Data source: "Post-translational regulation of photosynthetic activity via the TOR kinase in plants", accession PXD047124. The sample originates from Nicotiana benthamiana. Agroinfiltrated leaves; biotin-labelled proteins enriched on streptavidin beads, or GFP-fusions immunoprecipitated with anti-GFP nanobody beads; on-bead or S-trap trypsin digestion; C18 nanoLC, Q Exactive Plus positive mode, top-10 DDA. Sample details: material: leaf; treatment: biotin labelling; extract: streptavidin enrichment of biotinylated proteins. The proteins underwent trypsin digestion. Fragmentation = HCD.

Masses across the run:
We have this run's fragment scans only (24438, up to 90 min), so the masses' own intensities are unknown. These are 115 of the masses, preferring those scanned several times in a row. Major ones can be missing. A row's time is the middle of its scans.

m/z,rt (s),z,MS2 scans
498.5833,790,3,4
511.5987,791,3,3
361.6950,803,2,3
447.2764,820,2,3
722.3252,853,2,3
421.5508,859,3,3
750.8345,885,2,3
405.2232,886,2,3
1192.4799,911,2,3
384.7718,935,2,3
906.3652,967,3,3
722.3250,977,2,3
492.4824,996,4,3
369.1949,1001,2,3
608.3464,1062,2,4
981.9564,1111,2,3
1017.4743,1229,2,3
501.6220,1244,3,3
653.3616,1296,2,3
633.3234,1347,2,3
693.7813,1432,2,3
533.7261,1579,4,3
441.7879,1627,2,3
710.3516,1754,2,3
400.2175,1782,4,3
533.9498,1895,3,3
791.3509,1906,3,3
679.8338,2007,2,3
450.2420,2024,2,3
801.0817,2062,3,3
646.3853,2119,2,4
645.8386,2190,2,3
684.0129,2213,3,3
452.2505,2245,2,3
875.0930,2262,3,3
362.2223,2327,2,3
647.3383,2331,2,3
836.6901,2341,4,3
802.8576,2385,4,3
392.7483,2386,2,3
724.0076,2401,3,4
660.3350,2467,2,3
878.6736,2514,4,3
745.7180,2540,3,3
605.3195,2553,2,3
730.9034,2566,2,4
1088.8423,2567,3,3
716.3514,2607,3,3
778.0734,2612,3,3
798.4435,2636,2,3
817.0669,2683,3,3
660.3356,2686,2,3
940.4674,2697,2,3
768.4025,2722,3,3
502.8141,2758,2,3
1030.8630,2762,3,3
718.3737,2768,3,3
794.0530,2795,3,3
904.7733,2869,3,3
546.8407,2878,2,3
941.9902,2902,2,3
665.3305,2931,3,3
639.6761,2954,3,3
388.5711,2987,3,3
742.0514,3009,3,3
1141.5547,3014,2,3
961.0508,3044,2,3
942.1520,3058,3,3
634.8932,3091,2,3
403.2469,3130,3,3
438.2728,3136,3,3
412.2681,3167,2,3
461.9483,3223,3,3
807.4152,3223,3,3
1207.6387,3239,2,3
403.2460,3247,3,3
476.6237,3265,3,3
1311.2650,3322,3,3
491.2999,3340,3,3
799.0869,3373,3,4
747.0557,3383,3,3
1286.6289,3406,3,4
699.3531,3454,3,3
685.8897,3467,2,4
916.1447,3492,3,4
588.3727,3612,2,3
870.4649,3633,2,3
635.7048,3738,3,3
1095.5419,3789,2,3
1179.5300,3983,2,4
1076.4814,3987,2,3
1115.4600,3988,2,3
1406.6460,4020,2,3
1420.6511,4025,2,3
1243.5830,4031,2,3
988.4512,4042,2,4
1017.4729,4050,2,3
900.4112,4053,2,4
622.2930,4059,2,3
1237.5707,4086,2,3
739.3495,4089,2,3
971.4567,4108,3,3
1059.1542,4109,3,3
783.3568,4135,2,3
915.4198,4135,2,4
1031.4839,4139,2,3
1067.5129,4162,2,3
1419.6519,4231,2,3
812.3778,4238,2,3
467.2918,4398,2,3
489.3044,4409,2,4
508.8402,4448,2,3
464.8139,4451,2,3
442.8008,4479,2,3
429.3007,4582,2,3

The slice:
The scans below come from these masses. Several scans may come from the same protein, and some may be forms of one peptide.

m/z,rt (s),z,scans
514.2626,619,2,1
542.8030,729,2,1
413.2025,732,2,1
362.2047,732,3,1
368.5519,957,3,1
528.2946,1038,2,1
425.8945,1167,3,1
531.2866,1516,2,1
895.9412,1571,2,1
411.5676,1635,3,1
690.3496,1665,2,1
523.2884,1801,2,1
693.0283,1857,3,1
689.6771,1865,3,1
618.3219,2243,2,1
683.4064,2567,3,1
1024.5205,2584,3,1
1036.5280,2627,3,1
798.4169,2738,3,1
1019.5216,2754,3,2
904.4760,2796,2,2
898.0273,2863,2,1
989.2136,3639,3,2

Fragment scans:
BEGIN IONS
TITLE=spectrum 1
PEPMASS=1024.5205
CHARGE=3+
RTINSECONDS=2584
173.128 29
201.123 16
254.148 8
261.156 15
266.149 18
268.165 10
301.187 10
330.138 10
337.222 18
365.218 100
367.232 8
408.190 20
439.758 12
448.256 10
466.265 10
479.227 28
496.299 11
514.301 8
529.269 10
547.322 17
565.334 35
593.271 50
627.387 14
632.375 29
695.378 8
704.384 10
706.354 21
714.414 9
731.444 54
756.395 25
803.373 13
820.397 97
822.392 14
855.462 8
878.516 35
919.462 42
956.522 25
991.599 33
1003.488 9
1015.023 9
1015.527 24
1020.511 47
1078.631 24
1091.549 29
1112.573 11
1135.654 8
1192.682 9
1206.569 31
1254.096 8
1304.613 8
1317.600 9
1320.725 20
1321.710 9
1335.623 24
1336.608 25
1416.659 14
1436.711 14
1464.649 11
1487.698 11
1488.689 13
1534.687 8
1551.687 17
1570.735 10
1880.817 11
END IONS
Hits:
1. TVPPAVPGIVFLSGGQSEEDATVNLNAM(+15.99)NK (99%)
Protein: Fructose-bisphosphate aldolase (LOC107784214, A0A1S3Z8U8, Nicotiana tabacum)
Peak assignments: 365.22 is internal VPPA, 820.40 is y7, 593.27 is y5, 1020.51 is y9, 919.46 is y8, 565.33 is b6, 1206.57 is y11, 173.13 is a2, 1091.55 is y10, 479.23 is y4, 756.40 is y7-CH4SO, 1078.63 is b11, 1335.62 is y12, 706.35 is y6, 408.19 is y3, 266.15 is internal PPA, 547.32 is b6-H2O, 1551.69 is y14, 201.12 is b2, 261.16 is y2, 627.39 is internal PGIVFL, 1488.69 is y14-CH4SO 13C, 803.37 is y7-NH3, 1487.70 is y14-CH4SO, 1464.65 is y13, 1880.82 is y18, 330.14 is internal SGGQ, 466.27 is b5, 529.27 is y5-CH4SO, 448.26 is b5-H2O, 268.17 is internal PAV, 1317.60 is y12-H2O, 1003.49 is y9-NH3, 855.46 is y8-CH4SO, 1254.10 is y24^2+, 367.23 is internal VPGI, 514.30 is internal PGIVF, 254.15 is internal VPG

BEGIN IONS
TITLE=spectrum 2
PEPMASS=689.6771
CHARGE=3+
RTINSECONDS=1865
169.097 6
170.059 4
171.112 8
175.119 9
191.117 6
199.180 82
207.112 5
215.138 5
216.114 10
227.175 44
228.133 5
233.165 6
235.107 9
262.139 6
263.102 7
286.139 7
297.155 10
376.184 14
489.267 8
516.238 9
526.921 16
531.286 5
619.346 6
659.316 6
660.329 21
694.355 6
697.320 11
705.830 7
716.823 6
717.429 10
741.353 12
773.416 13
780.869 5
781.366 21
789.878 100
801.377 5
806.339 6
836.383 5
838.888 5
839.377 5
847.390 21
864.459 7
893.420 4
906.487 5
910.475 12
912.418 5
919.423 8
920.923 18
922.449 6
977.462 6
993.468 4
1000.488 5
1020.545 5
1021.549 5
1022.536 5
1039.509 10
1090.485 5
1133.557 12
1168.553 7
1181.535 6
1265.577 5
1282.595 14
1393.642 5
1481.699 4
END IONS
Hits:
1. LLFDPAQNEEHIGNLNDK (99%)
Protein: Sucrose synthase (LOC104246100, A0A1U7YLM4, Nicotiana sylvestris)
Peak assignments: 789.88 is b14^2+, 199.18 is a2, 227.18 is b2, 847.39 is y15^2+, 781.37 is b14-NH3^2+, 660.33 is y6, 920.92 is y16^2+, 1282.60 is y11, 376.18 is y3, 773.42 is y7, 741.35 is y13^2+, 910.48 is y8, 697.32 is y12-NH3^2+, 1039.51 is y9, 297.16 is internal PAQ, 235.11 is internal FD-CO, 171.11 is internal IG, 489.27 is b4, 1168.55 is y10, 263.10 is internal FD, 705.83 is y12^2+, 262.14 is y2, 169.10 is internal PA, 977.46 is y17^2+, 780.87 is b14-H2O^2+, 1393.64 is y12-NH3, 912.42 is y16-NH3^2+, 838.89 is y15-NH3^2+, 228.13 is internal NL, 1265.58 is y11-NH3, 1481.70 is y13

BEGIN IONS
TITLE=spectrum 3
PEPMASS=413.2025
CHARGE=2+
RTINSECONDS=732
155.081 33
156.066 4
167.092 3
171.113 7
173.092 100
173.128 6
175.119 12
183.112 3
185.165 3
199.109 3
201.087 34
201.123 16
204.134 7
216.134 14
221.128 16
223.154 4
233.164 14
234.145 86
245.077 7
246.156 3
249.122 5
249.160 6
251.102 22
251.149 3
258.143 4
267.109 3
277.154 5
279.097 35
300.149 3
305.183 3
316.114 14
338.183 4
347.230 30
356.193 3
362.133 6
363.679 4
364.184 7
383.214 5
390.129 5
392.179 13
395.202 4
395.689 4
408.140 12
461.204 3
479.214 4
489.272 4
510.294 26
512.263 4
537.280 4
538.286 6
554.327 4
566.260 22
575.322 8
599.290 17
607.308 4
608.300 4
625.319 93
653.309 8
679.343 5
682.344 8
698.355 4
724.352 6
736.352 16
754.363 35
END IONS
Hits:
1. AEDYLSK (98%)
Protein: Sucrose synthase (LOC104246100, A0A1U7YLM4, Nicotiana sylvestris)
Peak assignments: 173.09 is a2, 625.32 is y5, 234.15 is y2, 279.10 is internal DY, 754.36 is y6, 201.09 is b2, 347.23 is y3, 510.29 is y4, 251.10 is internal DY-CO, 201.12 is internal LS, 736.35 is y6-H2O, 316.11 is b3, 216.13 is y2-H2O, 392.18 is internal DYL, 408.14 is internal EDY, 245.08 is internal ED, 173.13 is internal LS-CO, 249.16 is internal YL-CO, 390.13 is internal EDY-H2O, 277.15 is internal YL, 608.30 is y5-NH3, 479.21 is internal DYLS, 607.31 is y5-H2O, 183.11 is internal LS-H2O

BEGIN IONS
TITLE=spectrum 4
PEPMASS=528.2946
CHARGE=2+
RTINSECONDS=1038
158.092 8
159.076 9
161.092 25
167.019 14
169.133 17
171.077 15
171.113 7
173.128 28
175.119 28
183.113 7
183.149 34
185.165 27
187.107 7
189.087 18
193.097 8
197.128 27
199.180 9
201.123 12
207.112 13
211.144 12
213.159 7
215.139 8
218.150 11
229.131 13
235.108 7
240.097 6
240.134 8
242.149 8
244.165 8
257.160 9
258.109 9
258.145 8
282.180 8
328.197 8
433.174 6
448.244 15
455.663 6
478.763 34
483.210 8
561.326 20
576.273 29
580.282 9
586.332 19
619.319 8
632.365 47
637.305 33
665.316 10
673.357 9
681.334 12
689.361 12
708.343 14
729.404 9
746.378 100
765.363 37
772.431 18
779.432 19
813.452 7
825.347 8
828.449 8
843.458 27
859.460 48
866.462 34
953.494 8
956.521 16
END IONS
Hits:
1. VPIGIGENTR (99%)
Protein: Glucose-1-phosphate adenylyltransferase (LOC104212497, A0A1U7UVM1, Nicotiana sylvestris)
Peak assignments: 746.38 is y7, 859.46 is y8, 478.76 is y9^2+, 576.27 is y5, 175.12 is y1, 197.13 is b2, 169.13 is a2, 956.52 is y9, 689.36 is y6, 158.09 is y1-NH3

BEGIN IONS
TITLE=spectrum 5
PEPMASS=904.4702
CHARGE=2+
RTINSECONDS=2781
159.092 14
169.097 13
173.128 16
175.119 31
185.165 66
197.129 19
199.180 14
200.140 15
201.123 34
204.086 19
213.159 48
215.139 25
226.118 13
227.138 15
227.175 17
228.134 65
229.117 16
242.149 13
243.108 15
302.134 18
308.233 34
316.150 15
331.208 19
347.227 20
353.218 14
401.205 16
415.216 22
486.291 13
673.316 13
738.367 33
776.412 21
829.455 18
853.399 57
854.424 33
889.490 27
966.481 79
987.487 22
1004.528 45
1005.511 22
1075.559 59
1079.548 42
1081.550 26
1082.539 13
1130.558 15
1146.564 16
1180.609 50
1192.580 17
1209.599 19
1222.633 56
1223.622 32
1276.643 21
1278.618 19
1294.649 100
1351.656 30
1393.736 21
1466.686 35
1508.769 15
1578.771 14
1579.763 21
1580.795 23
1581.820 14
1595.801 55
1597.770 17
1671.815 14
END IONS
Hits:
1. VLSDVNTLLDFEDSLK (99%)
Protein: Translocase of chloroplast 90, chloroplastic (LOC104239039, A0A1U7XQH7, Nicotiana sylvestris)
Peak assignments: 1294.65 is y11, 966.48 is y8, 185.17 is a2, 853.40 is y7, 1595.80 is y14, 1180.61 is y10, 213.16 is b2, 1079.55 is y9, 738.37 is y6, 415.22 is b4, 1276.64 is y11-H2O, 1579.76 is y14-NH3 13C, 1393.74 is y12, 347.23 is y3, 302.13 is internal SDV, 1508.77 is y13, 316.15 is internal LSD, 1578.77 is y14-NH3

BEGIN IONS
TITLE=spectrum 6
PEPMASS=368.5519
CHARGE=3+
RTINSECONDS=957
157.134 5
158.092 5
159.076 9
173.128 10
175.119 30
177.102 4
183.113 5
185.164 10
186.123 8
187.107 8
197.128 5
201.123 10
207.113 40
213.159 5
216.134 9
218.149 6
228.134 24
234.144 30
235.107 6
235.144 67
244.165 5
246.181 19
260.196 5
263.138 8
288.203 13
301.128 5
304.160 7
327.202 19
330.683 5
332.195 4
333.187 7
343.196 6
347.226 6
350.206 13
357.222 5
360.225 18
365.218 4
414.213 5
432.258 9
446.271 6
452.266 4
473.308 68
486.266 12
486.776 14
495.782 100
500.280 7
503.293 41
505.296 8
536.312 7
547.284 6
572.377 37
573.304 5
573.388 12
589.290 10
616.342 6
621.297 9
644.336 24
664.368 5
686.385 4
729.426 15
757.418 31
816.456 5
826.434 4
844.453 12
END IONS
Hits:
1. ISRLESALSK (99%)
Protein: Sucrose synthase (LOC104246100, A0A1U7YLM4, Nicotiana sylvestris)
Peak assignments: 495.78 is y9^2+, 757.42 is b7, 234.14 is y2, 729.43 is a7, 486.78 is y9-H2O^2+, 486.27 is internal SRLE, 173.13 is a2, 201.12 is b2, 216.13 is y2-H2O, 505.30 is y5, 347.23 is y3, 183.11 is b2-H2O, 357.22 is b3, 452.27 is y8^2+, 686.39 is b6

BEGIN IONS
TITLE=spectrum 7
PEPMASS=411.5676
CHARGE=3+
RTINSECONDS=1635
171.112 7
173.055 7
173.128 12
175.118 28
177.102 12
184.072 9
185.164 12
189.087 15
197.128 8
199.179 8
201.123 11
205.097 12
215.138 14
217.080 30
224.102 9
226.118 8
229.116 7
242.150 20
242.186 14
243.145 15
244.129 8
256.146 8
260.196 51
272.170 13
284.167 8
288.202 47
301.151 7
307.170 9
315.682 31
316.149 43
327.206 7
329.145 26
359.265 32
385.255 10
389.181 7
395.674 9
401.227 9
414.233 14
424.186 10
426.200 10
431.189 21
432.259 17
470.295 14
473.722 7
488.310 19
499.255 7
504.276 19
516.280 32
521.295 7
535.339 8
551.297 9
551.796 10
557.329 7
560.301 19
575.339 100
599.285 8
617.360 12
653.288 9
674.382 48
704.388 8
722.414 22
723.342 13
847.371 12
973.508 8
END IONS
Hits:
1. LKDGPFSEVLK (99%)
Protein: Sucrose synthase (LOC104246100, A0A1U7YLM4, Nicotiana sylvestris)
Peak assignments: 575.34 is y5, 260.20 is y2, 316.15 is internal SEV, 359.27 is y3, 722.41 is y6, 488.31 is y4, 560.30 is y10^2+, 470.30 is y4-H2O, 242.19 is b2, 414.23 is b4, 551.80 is y10-NH3^2+, 401.23 is y7-H2O^2+, 551.30 is y10-H2O^2+, 256.15 is b5^2+, 704.39 is y6-H2O, 973.51 is b9, 301.15 is internal KDG, 389.18 is internal GPFS, 557.33 is y5-H2O

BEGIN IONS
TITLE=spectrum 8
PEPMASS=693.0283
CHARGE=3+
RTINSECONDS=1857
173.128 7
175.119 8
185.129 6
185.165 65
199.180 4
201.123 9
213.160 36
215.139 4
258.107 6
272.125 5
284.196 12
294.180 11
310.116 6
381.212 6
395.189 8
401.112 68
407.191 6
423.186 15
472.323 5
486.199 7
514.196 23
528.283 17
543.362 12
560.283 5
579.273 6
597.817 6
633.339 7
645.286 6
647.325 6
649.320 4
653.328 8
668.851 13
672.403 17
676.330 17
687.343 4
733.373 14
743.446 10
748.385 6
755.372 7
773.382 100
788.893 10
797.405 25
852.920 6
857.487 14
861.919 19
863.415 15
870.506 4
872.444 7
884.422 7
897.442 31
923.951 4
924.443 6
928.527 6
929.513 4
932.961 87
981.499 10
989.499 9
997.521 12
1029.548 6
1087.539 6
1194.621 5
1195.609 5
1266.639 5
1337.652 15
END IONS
Hits:
1. VIAAEQEAAGRPQLDFSFK (99%)
Protein: a variant or close relative of Translocase of chloroplast 90, chloroplastic (LOC104239039, A0A1U7XQH7, Nicotiana sylvestris)
Peak assignments: 932.96 is y17^2+, 185.17 is a2, 213.16 is b2, 897.44 is y16^2+, 797.41 is y14^2+, 861.92 is y15^2+, 528.28 is y4, 733.37 is y13^2+, 668.85 is y12^2+, 284.20 is b3, 294.18 is y2, 788.89 is y14-NH3^2+, 981.50 is y8, 989.50 is y18^2+, 633.34 is y11^2+, 924.44 is y17-NH3^2+, 258.11 is internal EQ, 597.82 is y10^2+, 381.21 is y3, 852.92 is y15-H2O^2+, 185.13 is internal IA, 272.13 is internal AAE, 1194.62 is y10, 923.95 is y17-H2O^2+, 687.34 is precursor-NH3^3+

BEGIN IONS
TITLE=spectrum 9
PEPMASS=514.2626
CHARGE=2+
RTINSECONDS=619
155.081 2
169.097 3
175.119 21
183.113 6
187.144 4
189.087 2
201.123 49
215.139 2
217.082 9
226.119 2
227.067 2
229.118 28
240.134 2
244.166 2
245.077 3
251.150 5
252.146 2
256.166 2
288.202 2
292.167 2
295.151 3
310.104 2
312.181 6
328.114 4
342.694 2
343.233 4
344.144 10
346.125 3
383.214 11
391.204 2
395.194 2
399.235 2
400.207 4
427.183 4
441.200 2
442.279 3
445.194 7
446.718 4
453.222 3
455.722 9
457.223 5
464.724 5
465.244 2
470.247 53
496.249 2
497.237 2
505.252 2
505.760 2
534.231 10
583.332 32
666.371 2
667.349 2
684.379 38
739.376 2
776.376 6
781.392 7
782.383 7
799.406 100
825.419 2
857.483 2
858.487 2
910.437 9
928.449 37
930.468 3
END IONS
Hits:
1. VEDTLSAHR (99%)
Protein: Sucrose synthase (LOC104246100, A0A1U7YLM4, Nicotiana sylvestris)
Peak assignments: 799.41 is y7, 470.25 is y4, 201.12 is a2, 684.38 is y6, 928.45 is y8, 583.33 is y5, 229.12 is b2, 175.12 is y1, 383.21 is y3, 344.14 is b3, 910.44 is y8-H2O, 455.72 is y8-H2O^2+, 217.08 is internal DT, 445.19 is b4, 781.39 is y7-H2O, 782.38 is y7-NH3, 312.18 is y2, 464.72 is y8^2+, 400.21 is y7^2+, 328.11 is internal EDT-H2O, 427.18 is b4-H2O, 187.14 is internal TL-CO, 245.08 is internal ED, 346.13 is internal EDT, 295.15 is y2-NH3, 453.22 is y4-NH3, 342.69 is y6^2+, 391.20 is y7-H2O^2+, 666.37 is y6-H2O, 292.17 is y5^2+, 227.07 is internal ED-H2O, 215.14 is internal TL, 667.35 is y6-NH3, 189.09 is internal DT-CO, 505.25 is precursor-H2O^2+

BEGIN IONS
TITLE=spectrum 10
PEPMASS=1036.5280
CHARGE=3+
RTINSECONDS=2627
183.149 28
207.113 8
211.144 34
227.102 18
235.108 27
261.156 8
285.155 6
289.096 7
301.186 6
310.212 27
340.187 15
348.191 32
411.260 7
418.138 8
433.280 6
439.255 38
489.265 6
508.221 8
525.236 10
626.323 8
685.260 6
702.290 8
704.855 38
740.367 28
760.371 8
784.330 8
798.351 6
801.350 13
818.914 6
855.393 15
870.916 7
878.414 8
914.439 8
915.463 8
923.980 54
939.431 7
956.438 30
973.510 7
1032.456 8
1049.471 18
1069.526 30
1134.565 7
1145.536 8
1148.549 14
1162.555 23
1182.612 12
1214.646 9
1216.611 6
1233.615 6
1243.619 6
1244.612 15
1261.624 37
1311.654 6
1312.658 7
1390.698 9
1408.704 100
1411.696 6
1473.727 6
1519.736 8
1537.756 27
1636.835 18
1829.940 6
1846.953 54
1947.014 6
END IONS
Hits:
1. YAIIC(+57.02)QENGLVPIVEPEILTDGNH(+57.02)DIK (60%)
2. YAIIC(+57.02)QENGLVPIVEPEILTDGNHD(+57.02)IK (10%)
Protein: Fructose-bisphosphate aldolase (LOC107784214, A0A1S3Z8U8, Nicotiana tabacum), if the peptide is right
Peak assignments (best match): 1408.70 is y12, 1846.95 is y16, 923.98 is y16^2+, 439.26 is internal PIVE, 704.86 is y12^2+, 1261.62 is b11, 211.14 is internal PI, 348.19 is b3, 956.44 is y8, 1069.53 is y9, 740.37 is y6, 183.15 is internal PI-CO, 235.11 is b2, 1537.76 is y13, 310.21 is internal LVP, 1162.56 is b10, 1049.47 is b9, 227.10 is internal EP, 855.39 is y7, 340.19 is internal PEI, 1182.61 is y10, 1390.70 is y12-H2O, 878.41 is b7, 915.46 is y16-NH3^2+, 418.14 is internal C(+57.02)QE, 1145.54 is b10-NH3, 1519.74 is y13-H2O, 760.37 is y13-H2O^2+, 207.11 is a2, 1134.57 is a10, 973.51 is y17^2+, 289.10 is internal C(+57.02)Q, 1312.66 is y11 13C, 818.91 is y14^2+, 1311.65 is y11, 1243.62 is b11-H2O, 285.16 is y4^2+, 1829.94 is y16-NH3

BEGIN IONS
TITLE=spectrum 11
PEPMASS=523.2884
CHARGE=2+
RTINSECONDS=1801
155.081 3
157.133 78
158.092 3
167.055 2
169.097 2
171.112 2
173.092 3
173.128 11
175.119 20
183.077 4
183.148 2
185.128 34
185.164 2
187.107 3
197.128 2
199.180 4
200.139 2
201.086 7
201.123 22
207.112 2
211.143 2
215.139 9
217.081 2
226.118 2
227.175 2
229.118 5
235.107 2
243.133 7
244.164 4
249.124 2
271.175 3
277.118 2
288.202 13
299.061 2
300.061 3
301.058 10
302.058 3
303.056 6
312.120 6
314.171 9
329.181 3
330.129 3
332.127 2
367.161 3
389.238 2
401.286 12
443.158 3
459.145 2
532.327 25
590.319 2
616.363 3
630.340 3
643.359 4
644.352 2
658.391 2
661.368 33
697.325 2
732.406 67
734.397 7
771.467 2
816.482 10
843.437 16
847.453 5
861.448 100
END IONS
Hits:
1. ALEAEMLLR (99%)
Protein: Sucrose synthase (LOC104246100, A0A1U7YLM4, Nicotiana sylvestris)
Peak assignments: 861.45 is y7, 157.13 is a2, 732.41 is y6, 185.13 is b2, 661.37 is y5, 532.33 is y4, 175.12 is y1, 843.44 is y7-H2O, 288.20 is y2, 401.29 is y3, 215.14 is internal LE-CO, 314.17 is b3, 201.09 is internal EA, 243.13 is internal LE, 312.12 is internal EAE-H2O, 183.08 is internal EA-H2O, 199.18 is internal LL-CO, 643.36 is y5-H2O, 271.18 is y2-NH3, 173.09 is internal EA-CO, 158.09 is y1-NH3, 330.13 is internal EAE, 227.18 is internal LL, 332.13 is internal AEM

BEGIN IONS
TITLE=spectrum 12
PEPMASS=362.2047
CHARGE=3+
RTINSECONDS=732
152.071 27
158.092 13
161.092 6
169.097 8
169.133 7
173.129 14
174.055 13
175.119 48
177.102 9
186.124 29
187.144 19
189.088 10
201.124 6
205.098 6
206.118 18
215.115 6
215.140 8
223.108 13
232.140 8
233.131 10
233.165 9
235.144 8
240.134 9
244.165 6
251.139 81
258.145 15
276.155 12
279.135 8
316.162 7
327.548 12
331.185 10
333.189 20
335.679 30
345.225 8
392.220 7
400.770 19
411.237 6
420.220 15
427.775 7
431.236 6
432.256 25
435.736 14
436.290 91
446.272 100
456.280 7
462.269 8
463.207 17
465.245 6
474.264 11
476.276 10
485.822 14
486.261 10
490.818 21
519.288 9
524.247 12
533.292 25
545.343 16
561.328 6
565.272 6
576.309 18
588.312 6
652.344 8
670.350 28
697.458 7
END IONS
Hits:
1. LTSLHGSIEK (99%)
Protein: Sucrose synthase (LOC104246100, A0A1U7YLM4, Nicotiana sylvestris)
Peak assignments: 335.68 is y6^2+, 670.35 is y6, 533.29 is y5, 187.14 is a2, 258.15 is y2-H2O, 435.74 is y8^2+, 276.16 is y2, 486.26 is y9^2+, 652.34 is y6-H2O, 215.14 is b2, 392.22 is y7^2+

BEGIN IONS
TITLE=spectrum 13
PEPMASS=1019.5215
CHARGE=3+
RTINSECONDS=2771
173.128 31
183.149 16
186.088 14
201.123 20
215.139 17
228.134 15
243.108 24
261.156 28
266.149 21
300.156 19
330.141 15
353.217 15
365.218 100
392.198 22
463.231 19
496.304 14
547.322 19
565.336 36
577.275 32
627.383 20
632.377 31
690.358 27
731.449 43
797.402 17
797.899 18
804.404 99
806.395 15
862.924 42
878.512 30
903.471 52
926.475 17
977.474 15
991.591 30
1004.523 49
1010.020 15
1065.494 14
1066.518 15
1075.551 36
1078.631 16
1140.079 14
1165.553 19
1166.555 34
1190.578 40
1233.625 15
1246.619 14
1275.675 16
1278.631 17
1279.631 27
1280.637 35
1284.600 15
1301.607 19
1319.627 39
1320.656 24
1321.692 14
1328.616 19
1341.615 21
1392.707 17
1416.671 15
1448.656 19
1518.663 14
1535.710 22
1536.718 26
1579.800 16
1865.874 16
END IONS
Hits:
1. TVPPAVPGIVFLSGGQSEEDATVNLNAMNK as its M+1 isotope (98%)
Protein: Fructose-bisphosphate aldolase (LOC107784214, A0A1S3Z8U8, Nicotiana tabacum)
Peak assignments: 365.22 is internal VPPA, 804.40 is y7, 903.47 is y8, 1004.52 is y9, 1190.58 is y11, 1319.63 is y12, 565.34 is b6, 1075.55 is y10, 577.28 is y5, 173.13 is a2, 261.16 is y2, 690.36 is y6, 1536.72 is y14 13C, 243.11 is internal GGQ, 1535.71 is y14, 392.20 is y3, 266.15 is internal PPA, 627.38 is internal PGIVFL, 201.12 is b2, 547.32 is b6-H2O, 1301.61 is y12-H2O, 463.23 is y4, 1448.66 is y13, 1078.63 is b11, 330.14 is internal SGGQ, 1518.66 is y14-NH3

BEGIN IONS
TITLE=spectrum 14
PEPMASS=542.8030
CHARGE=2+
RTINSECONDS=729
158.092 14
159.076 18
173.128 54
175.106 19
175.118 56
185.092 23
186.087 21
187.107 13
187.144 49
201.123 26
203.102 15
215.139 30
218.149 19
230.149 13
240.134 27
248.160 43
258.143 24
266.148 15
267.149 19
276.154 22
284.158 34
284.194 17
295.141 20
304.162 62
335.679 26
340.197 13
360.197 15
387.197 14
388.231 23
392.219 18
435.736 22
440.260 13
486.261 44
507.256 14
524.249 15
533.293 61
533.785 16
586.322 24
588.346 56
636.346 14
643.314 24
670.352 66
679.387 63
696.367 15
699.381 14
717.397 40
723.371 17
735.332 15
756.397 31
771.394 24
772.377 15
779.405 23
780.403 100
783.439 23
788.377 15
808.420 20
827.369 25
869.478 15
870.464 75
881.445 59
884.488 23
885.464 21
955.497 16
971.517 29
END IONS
The same neutral mass as scan 12, at another charge and at about the same time. Recurring here: scan 12's b2, y2, y5, y6, y6^2+, y7^2+, y8^2+ and y9^2+.
Hits:
1. LTSLHGSIEK (99%)
Protein: Sucrose synthase (LOC104246100, A0A1U7YLM4, Nicotiana sylvestris)
Peak assignments: 870.46 is y8, 670.35 is y6, 533.29 is y5, 187.14 is a2, 486.26 is y9^2+, 284.16 is b3-H2O, 215.14 is b2, 971.52 is y9, 335.68 is y6^2+, 258.14 is y2-H2O, 783.44 is y7, 435.74 is y8^2+, 276.15 is y2, 267.15 is y5^2+, 392.22 is y7^2+, 696.37 is b7

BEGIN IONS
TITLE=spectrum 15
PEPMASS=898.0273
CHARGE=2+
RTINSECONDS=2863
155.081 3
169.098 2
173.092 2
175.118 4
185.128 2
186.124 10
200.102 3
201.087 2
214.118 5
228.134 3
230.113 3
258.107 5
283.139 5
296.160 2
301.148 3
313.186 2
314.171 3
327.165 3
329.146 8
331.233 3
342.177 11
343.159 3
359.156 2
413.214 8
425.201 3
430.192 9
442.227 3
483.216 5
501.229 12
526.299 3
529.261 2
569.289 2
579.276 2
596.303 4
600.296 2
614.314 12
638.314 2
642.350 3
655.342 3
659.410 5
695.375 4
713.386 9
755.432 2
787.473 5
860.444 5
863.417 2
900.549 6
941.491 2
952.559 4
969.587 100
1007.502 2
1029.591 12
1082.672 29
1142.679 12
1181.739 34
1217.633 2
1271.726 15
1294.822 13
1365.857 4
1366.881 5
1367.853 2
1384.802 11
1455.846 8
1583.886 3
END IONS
Hits:
1. ATQEAIVLPPFVAIAVR (99%)
Protein: Sucrose synthase (LOC104246100, A0A1U7YLM4, Nicotiana sylvestris)
Peak assignments: 969.59 is y9, 1181.74 is y11, 1082.67 is y10, 1294.82 is y12, 614.31 is b6, 501.23 is b5, 713.39 is b7, 430.19 is b4, 329.15 is internal QEA, 258.11 is internal QE, 283.14 is b3-H2O, 483.22 is b5-H2O, 695.38 is b7-H2O, 596.30 is b6-H2O, 1365.86 is y13, 175.12 is y1, 952.56 is y9-NH3, 230.11 is internal TQ, 442.23 is internal QEAI, 301.15 is b3, 314.17 is internal EAI, 155.08 is b2-H2O, 185.13 is internal AI, 359.16 is internal TQE, 201.09 is internal EA, 173.09 is b2, 296.16 is internal EAI-H2O

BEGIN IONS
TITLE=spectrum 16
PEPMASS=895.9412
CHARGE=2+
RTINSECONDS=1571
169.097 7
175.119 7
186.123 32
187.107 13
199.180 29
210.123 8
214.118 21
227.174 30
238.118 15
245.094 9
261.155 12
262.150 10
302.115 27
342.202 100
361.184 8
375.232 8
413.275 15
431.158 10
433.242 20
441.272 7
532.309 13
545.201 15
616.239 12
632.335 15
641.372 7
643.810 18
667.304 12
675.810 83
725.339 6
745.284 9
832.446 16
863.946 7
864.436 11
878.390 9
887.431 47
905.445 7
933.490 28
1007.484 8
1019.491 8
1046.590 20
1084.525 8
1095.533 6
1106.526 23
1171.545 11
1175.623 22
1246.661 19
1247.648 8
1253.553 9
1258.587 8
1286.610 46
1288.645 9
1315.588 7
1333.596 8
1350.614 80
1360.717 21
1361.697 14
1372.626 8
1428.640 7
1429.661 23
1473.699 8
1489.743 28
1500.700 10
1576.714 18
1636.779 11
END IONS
Hits:
1. LIDVPM(+15.99)SNC(+57.02)INSGINK (99%)
Protein: Glucose-1-phosphate adenylyltransferase (LOC104212497, A0A1U7UVM1, Nicotiana sylvestris)
Peak assignments: 342.20 is b3, 675.81 is y12^2+, 1350.61 is y12, 887.43 is precursor-NH3^2+, 1286.61 is y12-CH4SO, 227.17 is b2, 199.18 is a2, 1106.53 is y10, 643.81 is y12-CH4SO^2+, 632.34 is y6, 413.28 is a4, 667.30 is y12-NH3^2+, 261.16 is y2, 1500.70 is y14-CH4SO, 245.09 is internal PM(+15.99), 1253.55 is y11, 1019.49 is y9, 1333.60 is y12-NH3, 441.27 is b4, 905.45 is y8, 863.95 is precursor-CH4SO^2+, 725.34 is y13^2+

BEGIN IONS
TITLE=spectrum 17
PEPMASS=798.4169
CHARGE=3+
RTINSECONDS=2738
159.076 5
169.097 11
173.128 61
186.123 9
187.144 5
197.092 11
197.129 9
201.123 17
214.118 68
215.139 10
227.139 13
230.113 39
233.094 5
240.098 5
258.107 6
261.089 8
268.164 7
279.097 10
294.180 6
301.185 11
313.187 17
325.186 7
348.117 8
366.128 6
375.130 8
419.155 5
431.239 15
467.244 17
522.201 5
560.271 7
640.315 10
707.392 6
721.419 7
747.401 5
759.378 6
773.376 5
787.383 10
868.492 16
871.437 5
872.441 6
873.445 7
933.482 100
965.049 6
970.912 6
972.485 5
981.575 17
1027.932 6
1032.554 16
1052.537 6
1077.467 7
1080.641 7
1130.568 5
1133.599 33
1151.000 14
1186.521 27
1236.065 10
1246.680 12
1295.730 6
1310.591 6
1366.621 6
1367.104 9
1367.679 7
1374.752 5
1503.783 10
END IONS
Hits:
1. VNVYDLSVEQLTVPEYLHFK (99%)
Protein: Sucrose synthase (LOC104246100, A0A1U7YLM4, Nicotiana sylvestris)
Peak assignments: 933.48 is y7, 214.12 is b2, 173.13 is internal LS-CO, 230.11 is internal EQ-CO, 1133.60 is y9, 313.19 is b3, 201.12 is internal LS, 467.24 is y7^2+, 1032.55 is y8, 431.24 is y3, 1246.68 is y10, 197.09 is b2-NH3, 279.10 is internal YD, 1503.78 is y12, 215.14 is internal LT, 197.13 is internal VP, 186.12 is a2, 707.39 is y5, 294.18 is y2, 258.11 is internal EQ, 187.14 is internal LT-CO, 240.10 is internal EQ-H2O, 773.38 is b7-H2O, 1374.75 is y11

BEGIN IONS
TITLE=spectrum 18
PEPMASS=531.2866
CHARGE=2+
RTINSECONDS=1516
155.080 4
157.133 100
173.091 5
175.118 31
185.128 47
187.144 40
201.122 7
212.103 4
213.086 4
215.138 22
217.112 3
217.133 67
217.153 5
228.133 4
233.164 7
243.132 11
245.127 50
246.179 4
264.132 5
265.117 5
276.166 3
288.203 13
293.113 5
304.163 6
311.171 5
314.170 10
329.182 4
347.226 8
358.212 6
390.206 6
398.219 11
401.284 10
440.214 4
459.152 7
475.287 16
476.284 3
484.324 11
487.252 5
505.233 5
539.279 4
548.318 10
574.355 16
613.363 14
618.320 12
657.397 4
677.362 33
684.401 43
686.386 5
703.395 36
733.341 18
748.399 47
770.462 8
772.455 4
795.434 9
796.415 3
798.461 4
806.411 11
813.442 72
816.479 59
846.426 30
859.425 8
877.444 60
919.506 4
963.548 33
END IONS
Against scan 11, the neutral mass is about 16.00 Da heavier. Shared peaks include that scan's b2, b3, y1, y2 and y3. Shifted by that mass: scan 11's y4 to 548.32, y5 to 677.36, y6 to 748.40, y7 to 877.44.
Hits:
1. ALEAEM(+15.99)LLR (99%)
Protein: Sucrose synthase (LOC104246100, A0A1U7YLM4, Nicotiana sylvestris)
Peak assignments: 157.13 is a2, 813.44 is y7-CH4SO, 877.44 is y7, 748.40 is y6, 185.13 is b2, 684.40 is y6-CH4SO, 677.36 is y5, 175.12 is y1, 613.36 is y5-CH4SO, 288.20 is y2, 484.32 is y4-CH4SO, 401.28 is y3, 548.32 is y4, 314.17 is b3, 859.43 is y7-H2O, 487.25 is y8-NH3^2+

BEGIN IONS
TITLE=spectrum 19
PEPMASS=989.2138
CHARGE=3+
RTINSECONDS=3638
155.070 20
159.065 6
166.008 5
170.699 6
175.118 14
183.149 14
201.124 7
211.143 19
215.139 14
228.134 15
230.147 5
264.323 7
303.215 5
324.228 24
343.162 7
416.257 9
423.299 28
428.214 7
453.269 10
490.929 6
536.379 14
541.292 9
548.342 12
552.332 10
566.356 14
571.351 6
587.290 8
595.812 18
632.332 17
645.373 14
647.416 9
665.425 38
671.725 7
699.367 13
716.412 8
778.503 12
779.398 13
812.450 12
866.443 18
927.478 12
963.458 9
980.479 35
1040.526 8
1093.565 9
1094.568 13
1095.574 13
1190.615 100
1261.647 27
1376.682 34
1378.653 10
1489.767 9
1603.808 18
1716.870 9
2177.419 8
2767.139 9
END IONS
Hits:
1. EIPLLVLPSSSLLNLDAPLNSFTDLQR (99%)
Protein: Uncharacterized protein LOC104243764 (LOC104243764, A0A1U7Y5S4, Nicotiana sylvestris)
Peak assignments: 1190.62 is y10, 665.43 is b6, 980.48 is y8, 1376.68 is y12, 423.30 is internal PLLV, 1261.65 is y11, 324.23 is internal IPL, 211.14 is internal IP, 866.44 is y7, 1603.81 is y14, 595.81 is y10^2+, 632.33 is y5, 228.13 is internal LN, 183.15 is internal IP-CO, 566.36 is b5, 215.14 is a2, 536.38 is internal PLLVL, 175.12 is y1, 779.40 is y6, 1094.57 is y20^2+, 778.50 is b7, 548.34 is b5-H2O, 453.27 is b4, 963.46 is y8-NH3, 647.42 is b6-H2O, 1489.77 is y13, 1716.87 is y15, 416.26 is y3, 1093.57 is y9, 587.29 is y10-NH3^2+, 201.12 is internal SL, 343.16 is internal NLD

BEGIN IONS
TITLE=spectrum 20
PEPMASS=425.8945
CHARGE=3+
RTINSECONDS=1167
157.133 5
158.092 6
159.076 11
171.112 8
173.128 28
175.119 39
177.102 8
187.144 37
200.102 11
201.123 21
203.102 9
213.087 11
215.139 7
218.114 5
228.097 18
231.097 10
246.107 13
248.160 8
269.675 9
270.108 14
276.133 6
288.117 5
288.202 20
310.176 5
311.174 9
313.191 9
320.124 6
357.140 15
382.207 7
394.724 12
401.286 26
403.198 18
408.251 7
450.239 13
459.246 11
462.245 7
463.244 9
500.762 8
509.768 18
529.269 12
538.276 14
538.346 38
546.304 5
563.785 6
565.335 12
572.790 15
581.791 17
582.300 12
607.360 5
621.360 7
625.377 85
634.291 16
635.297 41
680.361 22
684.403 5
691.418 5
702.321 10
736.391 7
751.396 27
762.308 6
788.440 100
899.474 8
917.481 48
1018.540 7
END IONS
Hits:
1. ISGTEYSHILR (99%)
Protein: Sucrose synthase (LOC104246100, A0A1U7YLM4, Nicotiana sylvestris)
Peak assignments: 788.44 is y6, 625.38 is y5, 917.48 is y7, 175.12 is y1, 538.35 is y4, 173.13 is a2, 401.29 is y3, 201.12 is b2, 288.20 is y2, 228.10 is internal SGT-H2O, 509.77 is y8^2+, 581.79 is y10^2+, 572.79 is y10-H2O^2+, 270.11 is internal GTE-H2O, 538.28 is y9^2+, 246.11 is internal SGT, 450.24 is y7-H2O^2+, 394.72 is y6^2+, 529.27 is y9-H2O^2+, 459.25 is y7^2+, 213.09 is internal TE-H2O, 159.08 is internal GT, 231.10 is internal TE, 313.19 is y5^2+, 203.10 is internal TE-CO, 269.68 is y4^2+, 500.76 is y8-H2O^2+, 899.47 is y7-H2O, 158.09 is y1-NH3, 607.36 is y5-H2O, 288.12 is internal GTE

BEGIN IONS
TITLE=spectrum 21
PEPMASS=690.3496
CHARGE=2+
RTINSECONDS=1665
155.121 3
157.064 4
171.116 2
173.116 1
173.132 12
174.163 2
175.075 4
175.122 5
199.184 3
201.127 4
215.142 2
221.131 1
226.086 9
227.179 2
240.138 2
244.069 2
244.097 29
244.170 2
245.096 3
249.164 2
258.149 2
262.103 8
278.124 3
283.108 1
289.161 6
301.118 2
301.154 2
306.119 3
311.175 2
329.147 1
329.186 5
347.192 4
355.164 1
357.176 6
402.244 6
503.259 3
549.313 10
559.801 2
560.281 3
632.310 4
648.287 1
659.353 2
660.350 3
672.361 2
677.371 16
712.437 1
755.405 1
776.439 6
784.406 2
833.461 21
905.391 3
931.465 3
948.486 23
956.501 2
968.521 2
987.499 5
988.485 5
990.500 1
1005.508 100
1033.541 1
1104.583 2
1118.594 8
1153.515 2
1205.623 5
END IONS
Hits:
1. SSSIGN(+0.98)GVQFLNR (99%)
Protein: Sucrose synthase (LOC104246100, A0A1U7YLM4, Nicotiana sylvestris)
Peak assignments: 1005.51 is y9, 948.49 is y8, 833.46 is y7, 677.37 is y5, 549.31 is y4, 262.10 is b3, 1118.59 is y10, 357.18 is b4-H2O, 402.24 is y3, 776.44 is y6, 289.16 is y2, 988.49 is y9-NH3, 1205.62 is y11, 660.35 is y5-NH3, 503.26 is y9^2+, 931.47 is y8-NH3, 559.80 is y10^2+, 329.15 is internal GN(+0.98)GV

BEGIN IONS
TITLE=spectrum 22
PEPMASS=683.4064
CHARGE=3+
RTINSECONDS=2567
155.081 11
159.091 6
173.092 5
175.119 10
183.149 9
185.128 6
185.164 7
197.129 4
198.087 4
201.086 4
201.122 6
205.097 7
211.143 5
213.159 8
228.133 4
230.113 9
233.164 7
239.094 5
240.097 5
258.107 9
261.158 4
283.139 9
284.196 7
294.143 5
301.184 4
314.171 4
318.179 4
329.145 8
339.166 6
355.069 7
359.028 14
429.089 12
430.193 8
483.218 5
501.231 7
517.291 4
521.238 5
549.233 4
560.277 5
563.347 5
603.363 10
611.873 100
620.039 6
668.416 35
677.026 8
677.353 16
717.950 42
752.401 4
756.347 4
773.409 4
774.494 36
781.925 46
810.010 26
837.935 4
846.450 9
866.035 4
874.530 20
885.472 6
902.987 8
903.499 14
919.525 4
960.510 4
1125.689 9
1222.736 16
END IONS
Relative to scan 15, the neutral mass is about 253.16 Da heavier. Shared peaks include scan 15's b2, b4, b5 and y1. Moved by the same mass: scan 15's y9 to 1222.74 (y11 here).
Hits:
1. ATQEAIVLPPFVAIAVRPR (99%)
Protein: Sucrose synthase (LOC104246100, A0A1U7YLM4, Nicotiana sylvestris)
Peak assignments: 611.87 is y11^2+, 717.95 is y13^2+, 774.49 is y14^2+, 668.42 is y12^2+, 810.01 is y15^2+, 874.53 is y16^2+, 1222.74 is y11, 155.08 is b2-H2O, 603.36 is y11-NH3^2+, 175.12 is y1, 283.14 is b3-H2O, 1125.69 is y10, 183.15 is internal LP-CO, 230.11 is internal TQ, 258.11 is internal QE, 329.15 is internal QEA, 430.19 is b4, 213.16 is internal IV, 284.20 is internal AIV, 501.23 is b5, 185.16 is internal IV-CO, 185.13 is internal AI, 483.22 is b5-H2O, 240.10 is internal QE-H2O, 211.14 is internal LP, 563.35 is y10^2+, 173.09 is b2, 201.09 is internal EA, 318.18 is internal FVA, 314.17 is internal EAI

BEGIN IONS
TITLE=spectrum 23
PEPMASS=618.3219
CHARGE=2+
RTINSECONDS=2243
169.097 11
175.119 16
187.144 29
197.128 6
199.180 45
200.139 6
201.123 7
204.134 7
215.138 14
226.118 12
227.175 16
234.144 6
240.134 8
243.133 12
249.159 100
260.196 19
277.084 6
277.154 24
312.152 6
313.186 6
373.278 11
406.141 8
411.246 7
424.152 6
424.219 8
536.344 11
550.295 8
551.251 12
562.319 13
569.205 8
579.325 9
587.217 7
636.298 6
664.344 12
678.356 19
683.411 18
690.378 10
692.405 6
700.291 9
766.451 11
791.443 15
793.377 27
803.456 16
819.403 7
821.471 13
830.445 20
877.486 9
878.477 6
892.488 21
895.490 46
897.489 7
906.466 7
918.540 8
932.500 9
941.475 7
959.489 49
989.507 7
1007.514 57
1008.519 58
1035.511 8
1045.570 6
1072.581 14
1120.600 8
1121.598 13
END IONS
Hits:
1. YLEM(+15.99)FYILK (99%)
Protein: Sucrose synthase (LOC104246100, A0A1U7YLM4, Nicotiana sylvestris)
Peak assignments: 249.16 is a2, 959.49 is y7, 895.49 is y7-CH4SO, 277.15 is b2, 830.45 is y6, 260.20 is y2, 683.41 is y5, 1072.58 is y8, 536.34 is y4, 766.45 is y6-CH4SO, 373.28 is y3, 424.22 is internal FYI, 406.14 is internal EM(+15.99)F-H2O, 587.22 is internal EM(+15.99)FY, 941.48 is y7-H2O, 636.30 is b5-CH4SO, 424.15 is internal EM(+15.99)F
Likely also present: LLDTLQEFVR (2+, m/z 617.35): 175.12 is y1, 227.18 is b2, 550.30 is y4, 678.36 is y5, 791.44 is y6, 892.49 is y7, 1007.51 is y8, 1120.60 is y9

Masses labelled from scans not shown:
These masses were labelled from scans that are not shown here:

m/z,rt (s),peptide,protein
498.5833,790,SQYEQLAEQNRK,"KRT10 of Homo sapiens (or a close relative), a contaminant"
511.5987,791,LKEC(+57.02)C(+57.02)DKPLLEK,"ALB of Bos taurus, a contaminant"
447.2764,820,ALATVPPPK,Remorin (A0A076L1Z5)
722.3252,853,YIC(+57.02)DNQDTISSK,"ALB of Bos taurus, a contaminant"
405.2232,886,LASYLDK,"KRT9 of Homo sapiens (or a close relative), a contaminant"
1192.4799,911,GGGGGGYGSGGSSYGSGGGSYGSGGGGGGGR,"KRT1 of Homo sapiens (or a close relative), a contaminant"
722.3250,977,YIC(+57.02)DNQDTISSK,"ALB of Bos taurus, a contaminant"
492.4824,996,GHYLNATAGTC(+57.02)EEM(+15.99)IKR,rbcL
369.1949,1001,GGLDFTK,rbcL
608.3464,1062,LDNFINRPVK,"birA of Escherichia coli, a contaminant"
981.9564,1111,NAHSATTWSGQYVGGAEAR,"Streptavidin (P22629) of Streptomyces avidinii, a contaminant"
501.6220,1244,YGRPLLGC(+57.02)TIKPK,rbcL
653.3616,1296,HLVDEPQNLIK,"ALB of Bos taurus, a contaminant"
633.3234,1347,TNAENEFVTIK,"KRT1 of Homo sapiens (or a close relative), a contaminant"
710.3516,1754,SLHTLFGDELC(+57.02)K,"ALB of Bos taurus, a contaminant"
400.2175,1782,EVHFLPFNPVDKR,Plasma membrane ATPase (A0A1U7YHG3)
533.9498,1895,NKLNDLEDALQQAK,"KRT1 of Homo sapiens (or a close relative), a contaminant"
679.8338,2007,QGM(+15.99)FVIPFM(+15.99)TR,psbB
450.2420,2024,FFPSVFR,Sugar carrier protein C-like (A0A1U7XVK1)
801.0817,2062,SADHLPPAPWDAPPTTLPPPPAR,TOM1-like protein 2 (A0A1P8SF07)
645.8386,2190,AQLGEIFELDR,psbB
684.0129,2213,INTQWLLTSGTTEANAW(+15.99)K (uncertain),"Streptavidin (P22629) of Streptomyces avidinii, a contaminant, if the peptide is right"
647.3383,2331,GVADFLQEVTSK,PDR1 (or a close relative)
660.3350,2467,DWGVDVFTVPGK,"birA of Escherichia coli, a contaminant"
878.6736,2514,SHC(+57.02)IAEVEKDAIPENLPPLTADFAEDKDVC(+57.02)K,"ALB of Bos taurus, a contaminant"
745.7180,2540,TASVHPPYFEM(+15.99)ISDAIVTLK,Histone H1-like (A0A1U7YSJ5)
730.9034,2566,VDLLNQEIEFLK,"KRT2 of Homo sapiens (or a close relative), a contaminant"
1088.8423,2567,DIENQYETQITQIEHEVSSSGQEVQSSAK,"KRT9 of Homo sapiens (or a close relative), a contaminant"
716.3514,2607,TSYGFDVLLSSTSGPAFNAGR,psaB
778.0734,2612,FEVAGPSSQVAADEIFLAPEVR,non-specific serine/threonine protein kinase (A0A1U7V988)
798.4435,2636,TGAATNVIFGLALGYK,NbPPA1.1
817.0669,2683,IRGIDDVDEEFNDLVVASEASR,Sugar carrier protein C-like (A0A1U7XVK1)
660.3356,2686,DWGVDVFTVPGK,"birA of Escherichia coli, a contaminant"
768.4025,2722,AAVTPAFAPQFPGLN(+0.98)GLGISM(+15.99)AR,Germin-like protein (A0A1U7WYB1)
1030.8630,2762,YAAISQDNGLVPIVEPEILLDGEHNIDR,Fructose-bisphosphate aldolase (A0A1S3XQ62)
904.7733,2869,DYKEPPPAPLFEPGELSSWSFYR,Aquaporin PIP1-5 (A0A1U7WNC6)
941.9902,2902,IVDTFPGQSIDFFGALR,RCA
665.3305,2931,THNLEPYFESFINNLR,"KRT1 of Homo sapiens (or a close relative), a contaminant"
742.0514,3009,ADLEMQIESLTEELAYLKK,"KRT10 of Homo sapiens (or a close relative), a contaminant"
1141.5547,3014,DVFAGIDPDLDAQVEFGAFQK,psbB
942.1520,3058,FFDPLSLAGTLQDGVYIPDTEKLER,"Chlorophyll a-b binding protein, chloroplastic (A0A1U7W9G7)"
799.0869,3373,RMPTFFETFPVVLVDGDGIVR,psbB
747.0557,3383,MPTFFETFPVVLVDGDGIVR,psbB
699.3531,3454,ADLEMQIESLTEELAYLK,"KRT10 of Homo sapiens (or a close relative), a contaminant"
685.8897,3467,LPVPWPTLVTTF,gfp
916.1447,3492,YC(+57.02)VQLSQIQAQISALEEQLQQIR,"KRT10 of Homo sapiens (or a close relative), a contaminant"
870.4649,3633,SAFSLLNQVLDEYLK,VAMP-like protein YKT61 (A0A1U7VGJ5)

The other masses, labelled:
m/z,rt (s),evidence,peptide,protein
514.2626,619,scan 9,VEDTLSAHR,Sucrose synthase (A0A1U7YLM4)
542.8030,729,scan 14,LTSLHGSIEK,Sucrose synthase (A0A1U7YLM4)
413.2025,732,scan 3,AEDYLSK,Sucrose synthase (A0A1U7YLM4)
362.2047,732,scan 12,LTSLHGSIEK,Sucrose synthase (A0A1U7YLM4)
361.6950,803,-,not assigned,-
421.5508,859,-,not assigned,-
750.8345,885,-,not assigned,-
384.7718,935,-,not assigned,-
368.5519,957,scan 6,ISRLESALSK,Sucrose synthase (A0A1U7YLM4)
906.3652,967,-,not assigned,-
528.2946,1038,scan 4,VPIGIGENTR,Glucose-1-phosphate adenylyltransferase (A0A1U7UVM1)
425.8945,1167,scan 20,ISGTEYSHILR,Sucrose synthase (A0A1U7YLM4)
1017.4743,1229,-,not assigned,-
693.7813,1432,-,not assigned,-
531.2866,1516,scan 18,ALEAEM(+15.99)LLR,Sucrose synthase (A0A1U7YLM4)
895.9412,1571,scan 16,LIDVPM(+15.99)SNC(+57.02)INSGINK,Glucose-1-phosphate adenylyltransferase (A0A1U7UVM1)
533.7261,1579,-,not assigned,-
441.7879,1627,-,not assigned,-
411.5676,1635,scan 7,LKDGPFSEVLK,Sucrose synthase (A0A1U7YLM4)
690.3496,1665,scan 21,SSSIGN(+0.98)GVQFLNR,Sucrose synthase (A0A1U7YLM4)
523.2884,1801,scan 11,ALEAEMLLR,Sucrose synthase (A0A1U7YLM4)
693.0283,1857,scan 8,VIAAEQEAAGRPQLDFSFK,"a variant or close relative of Translocase of chloroplast 90, chloroplastic (A0A1U7XQH7)"
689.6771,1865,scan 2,LLFDPAQNEEHIGNLNDK,Sucrose synthase (A0A1U7YLM4)
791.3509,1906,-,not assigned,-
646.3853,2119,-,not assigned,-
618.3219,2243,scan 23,YLEM(+15.99)FYILK,Sucrose synthase (A0A1U7YLM4)
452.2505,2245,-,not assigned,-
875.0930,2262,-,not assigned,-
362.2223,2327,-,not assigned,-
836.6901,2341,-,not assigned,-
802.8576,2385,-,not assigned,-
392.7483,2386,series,"likely an ethoxylated polymer, one of a series 44.026 Da apart in neutral mass",-
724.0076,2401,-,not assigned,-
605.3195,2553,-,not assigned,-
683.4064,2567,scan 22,ATQEAIVLPPFVAIAVRPR,Sucrose synthase (A0A1U7YLM4)
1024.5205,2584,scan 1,TVPPAVPGIVFLSGGQSEEDATVNLNAM(+15.99)NK,Fructose-bisphosphate aldolase (A0A1S3Z8U8)
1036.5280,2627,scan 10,YAIIC(+57.02)QENGLVPIVEPEILTDGNH(+57.02)DIK (uncertain),"Fructose-bisphosphate aldolase (A0A1S3Z8U8), if the peptide is right"
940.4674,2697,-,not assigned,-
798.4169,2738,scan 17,VNVYDLSVEQLTVPEYLHFK,Sucrose synthase (A0A1U7YLM4)
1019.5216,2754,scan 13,TVPPAVPGIVFLSGGQSEEDATVNLNAMNK as its M+1 isotope,Fructose-bisphosphate aldolase (A0A1S3Z8U8)
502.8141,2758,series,"likely an ethoxylated polymer, one of a series 44.026 Da apart in neutral mass",-
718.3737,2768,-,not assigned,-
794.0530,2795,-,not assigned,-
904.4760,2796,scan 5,VLSDVNTLLDFEDSLK,"Translocase of chloroplast 90, chloroplastic (A0A1U7XQH7)"
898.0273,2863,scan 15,ATQEAIVLPPFVAIAVR,Sucrose synthase (A0A1U7YLM4)
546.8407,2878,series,"likely an ethoxylated polymer, one of a series 44.026 Da apart in neutral mass",-
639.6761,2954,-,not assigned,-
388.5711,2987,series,"likely an ethoxylated polymer, one of a series 44.026 Da apart in neutral mass",-
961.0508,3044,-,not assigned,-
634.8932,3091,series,"likely an ethoxylated polymer, one of a series 44.026 Da apart in neutral mass",-
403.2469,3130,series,"likely an ethoxylated polymer, one of a series 44.026 Da apart in neutral mass",-
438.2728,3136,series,"likely an ethoxylated polymer, one of a series 44.026 Da apart in neutral mass",-
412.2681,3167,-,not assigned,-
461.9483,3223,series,"likely an ethoxylated polymer, one of a series 44.026 Da apart in neutral mass",-
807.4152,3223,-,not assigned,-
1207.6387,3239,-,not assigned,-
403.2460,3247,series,"likely an ethoxylated polymer, one of a series 44.026 Da apart in neutral mass",-
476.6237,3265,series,"likely an ethoxylated polymer, one of a series 44.026 Da apart in neutral mass",-
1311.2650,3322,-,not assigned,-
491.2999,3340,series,"likely an ethoxylated polymer, one of a series 44.026 Da apart in neutral mass",-
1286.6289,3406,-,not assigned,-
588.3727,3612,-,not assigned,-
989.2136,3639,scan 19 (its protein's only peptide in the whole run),EIPLLVLPSSSLLNLDAPLNSFTDLQR,Uncharacterized protein LOC104243764 (A0A1U7Y5S4) (rests on one peptide)
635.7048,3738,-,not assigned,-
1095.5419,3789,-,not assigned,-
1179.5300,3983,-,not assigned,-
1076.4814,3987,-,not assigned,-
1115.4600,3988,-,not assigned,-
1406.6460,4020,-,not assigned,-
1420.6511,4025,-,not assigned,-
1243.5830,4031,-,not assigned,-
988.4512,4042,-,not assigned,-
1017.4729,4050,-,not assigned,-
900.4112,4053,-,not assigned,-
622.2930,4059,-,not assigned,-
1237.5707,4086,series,"likely an ethoxylated polymer, one of a series 44.026 Da apart in neutral mass",-
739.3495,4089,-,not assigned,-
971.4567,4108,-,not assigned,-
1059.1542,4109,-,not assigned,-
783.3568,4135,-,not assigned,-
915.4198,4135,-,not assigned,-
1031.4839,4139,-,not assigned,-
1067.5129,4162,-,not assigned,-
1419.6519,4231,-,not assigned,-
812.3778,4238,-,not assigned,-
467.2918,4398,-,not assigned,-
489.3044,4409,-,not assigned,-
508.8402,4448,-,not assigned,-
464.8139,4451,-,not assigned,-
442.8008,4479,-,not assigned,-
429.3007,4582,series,"likely an ethoxylated polymer, one of a series 44.026 Da apart in neutral mass",-

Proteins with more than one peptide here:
- Scans 2, 3, 6, 7, 9, 11, 12, 14, 15, 17, 18, 20, 21, 22 and 23: 13 peptides of Sucrose synthase (LOC104246100, A0A1U7YLM4, Nicotiana sylvestris). These scans cover residues 16-24, 64-93, 102-121, 152-164, 203-219, 314-322, 356-366, 543-570 and 787-795 of its 810 residues.
- Scans 4 and 16: 2 peptides of Glucose-1-phosphate adenylyltransferase (LOC104212497, A0A1U7UVM1, Nicotiana sylvestris). These scans cover residues 120-135 and 456-465 of its 520 residues.
- Scans 5 and 8: 2 peptides of Translocase of chloroplast 90, chloroplastic (LOC104239039, A0A1U7XQH7, Nicotiana sylvestris) or of its close relatives.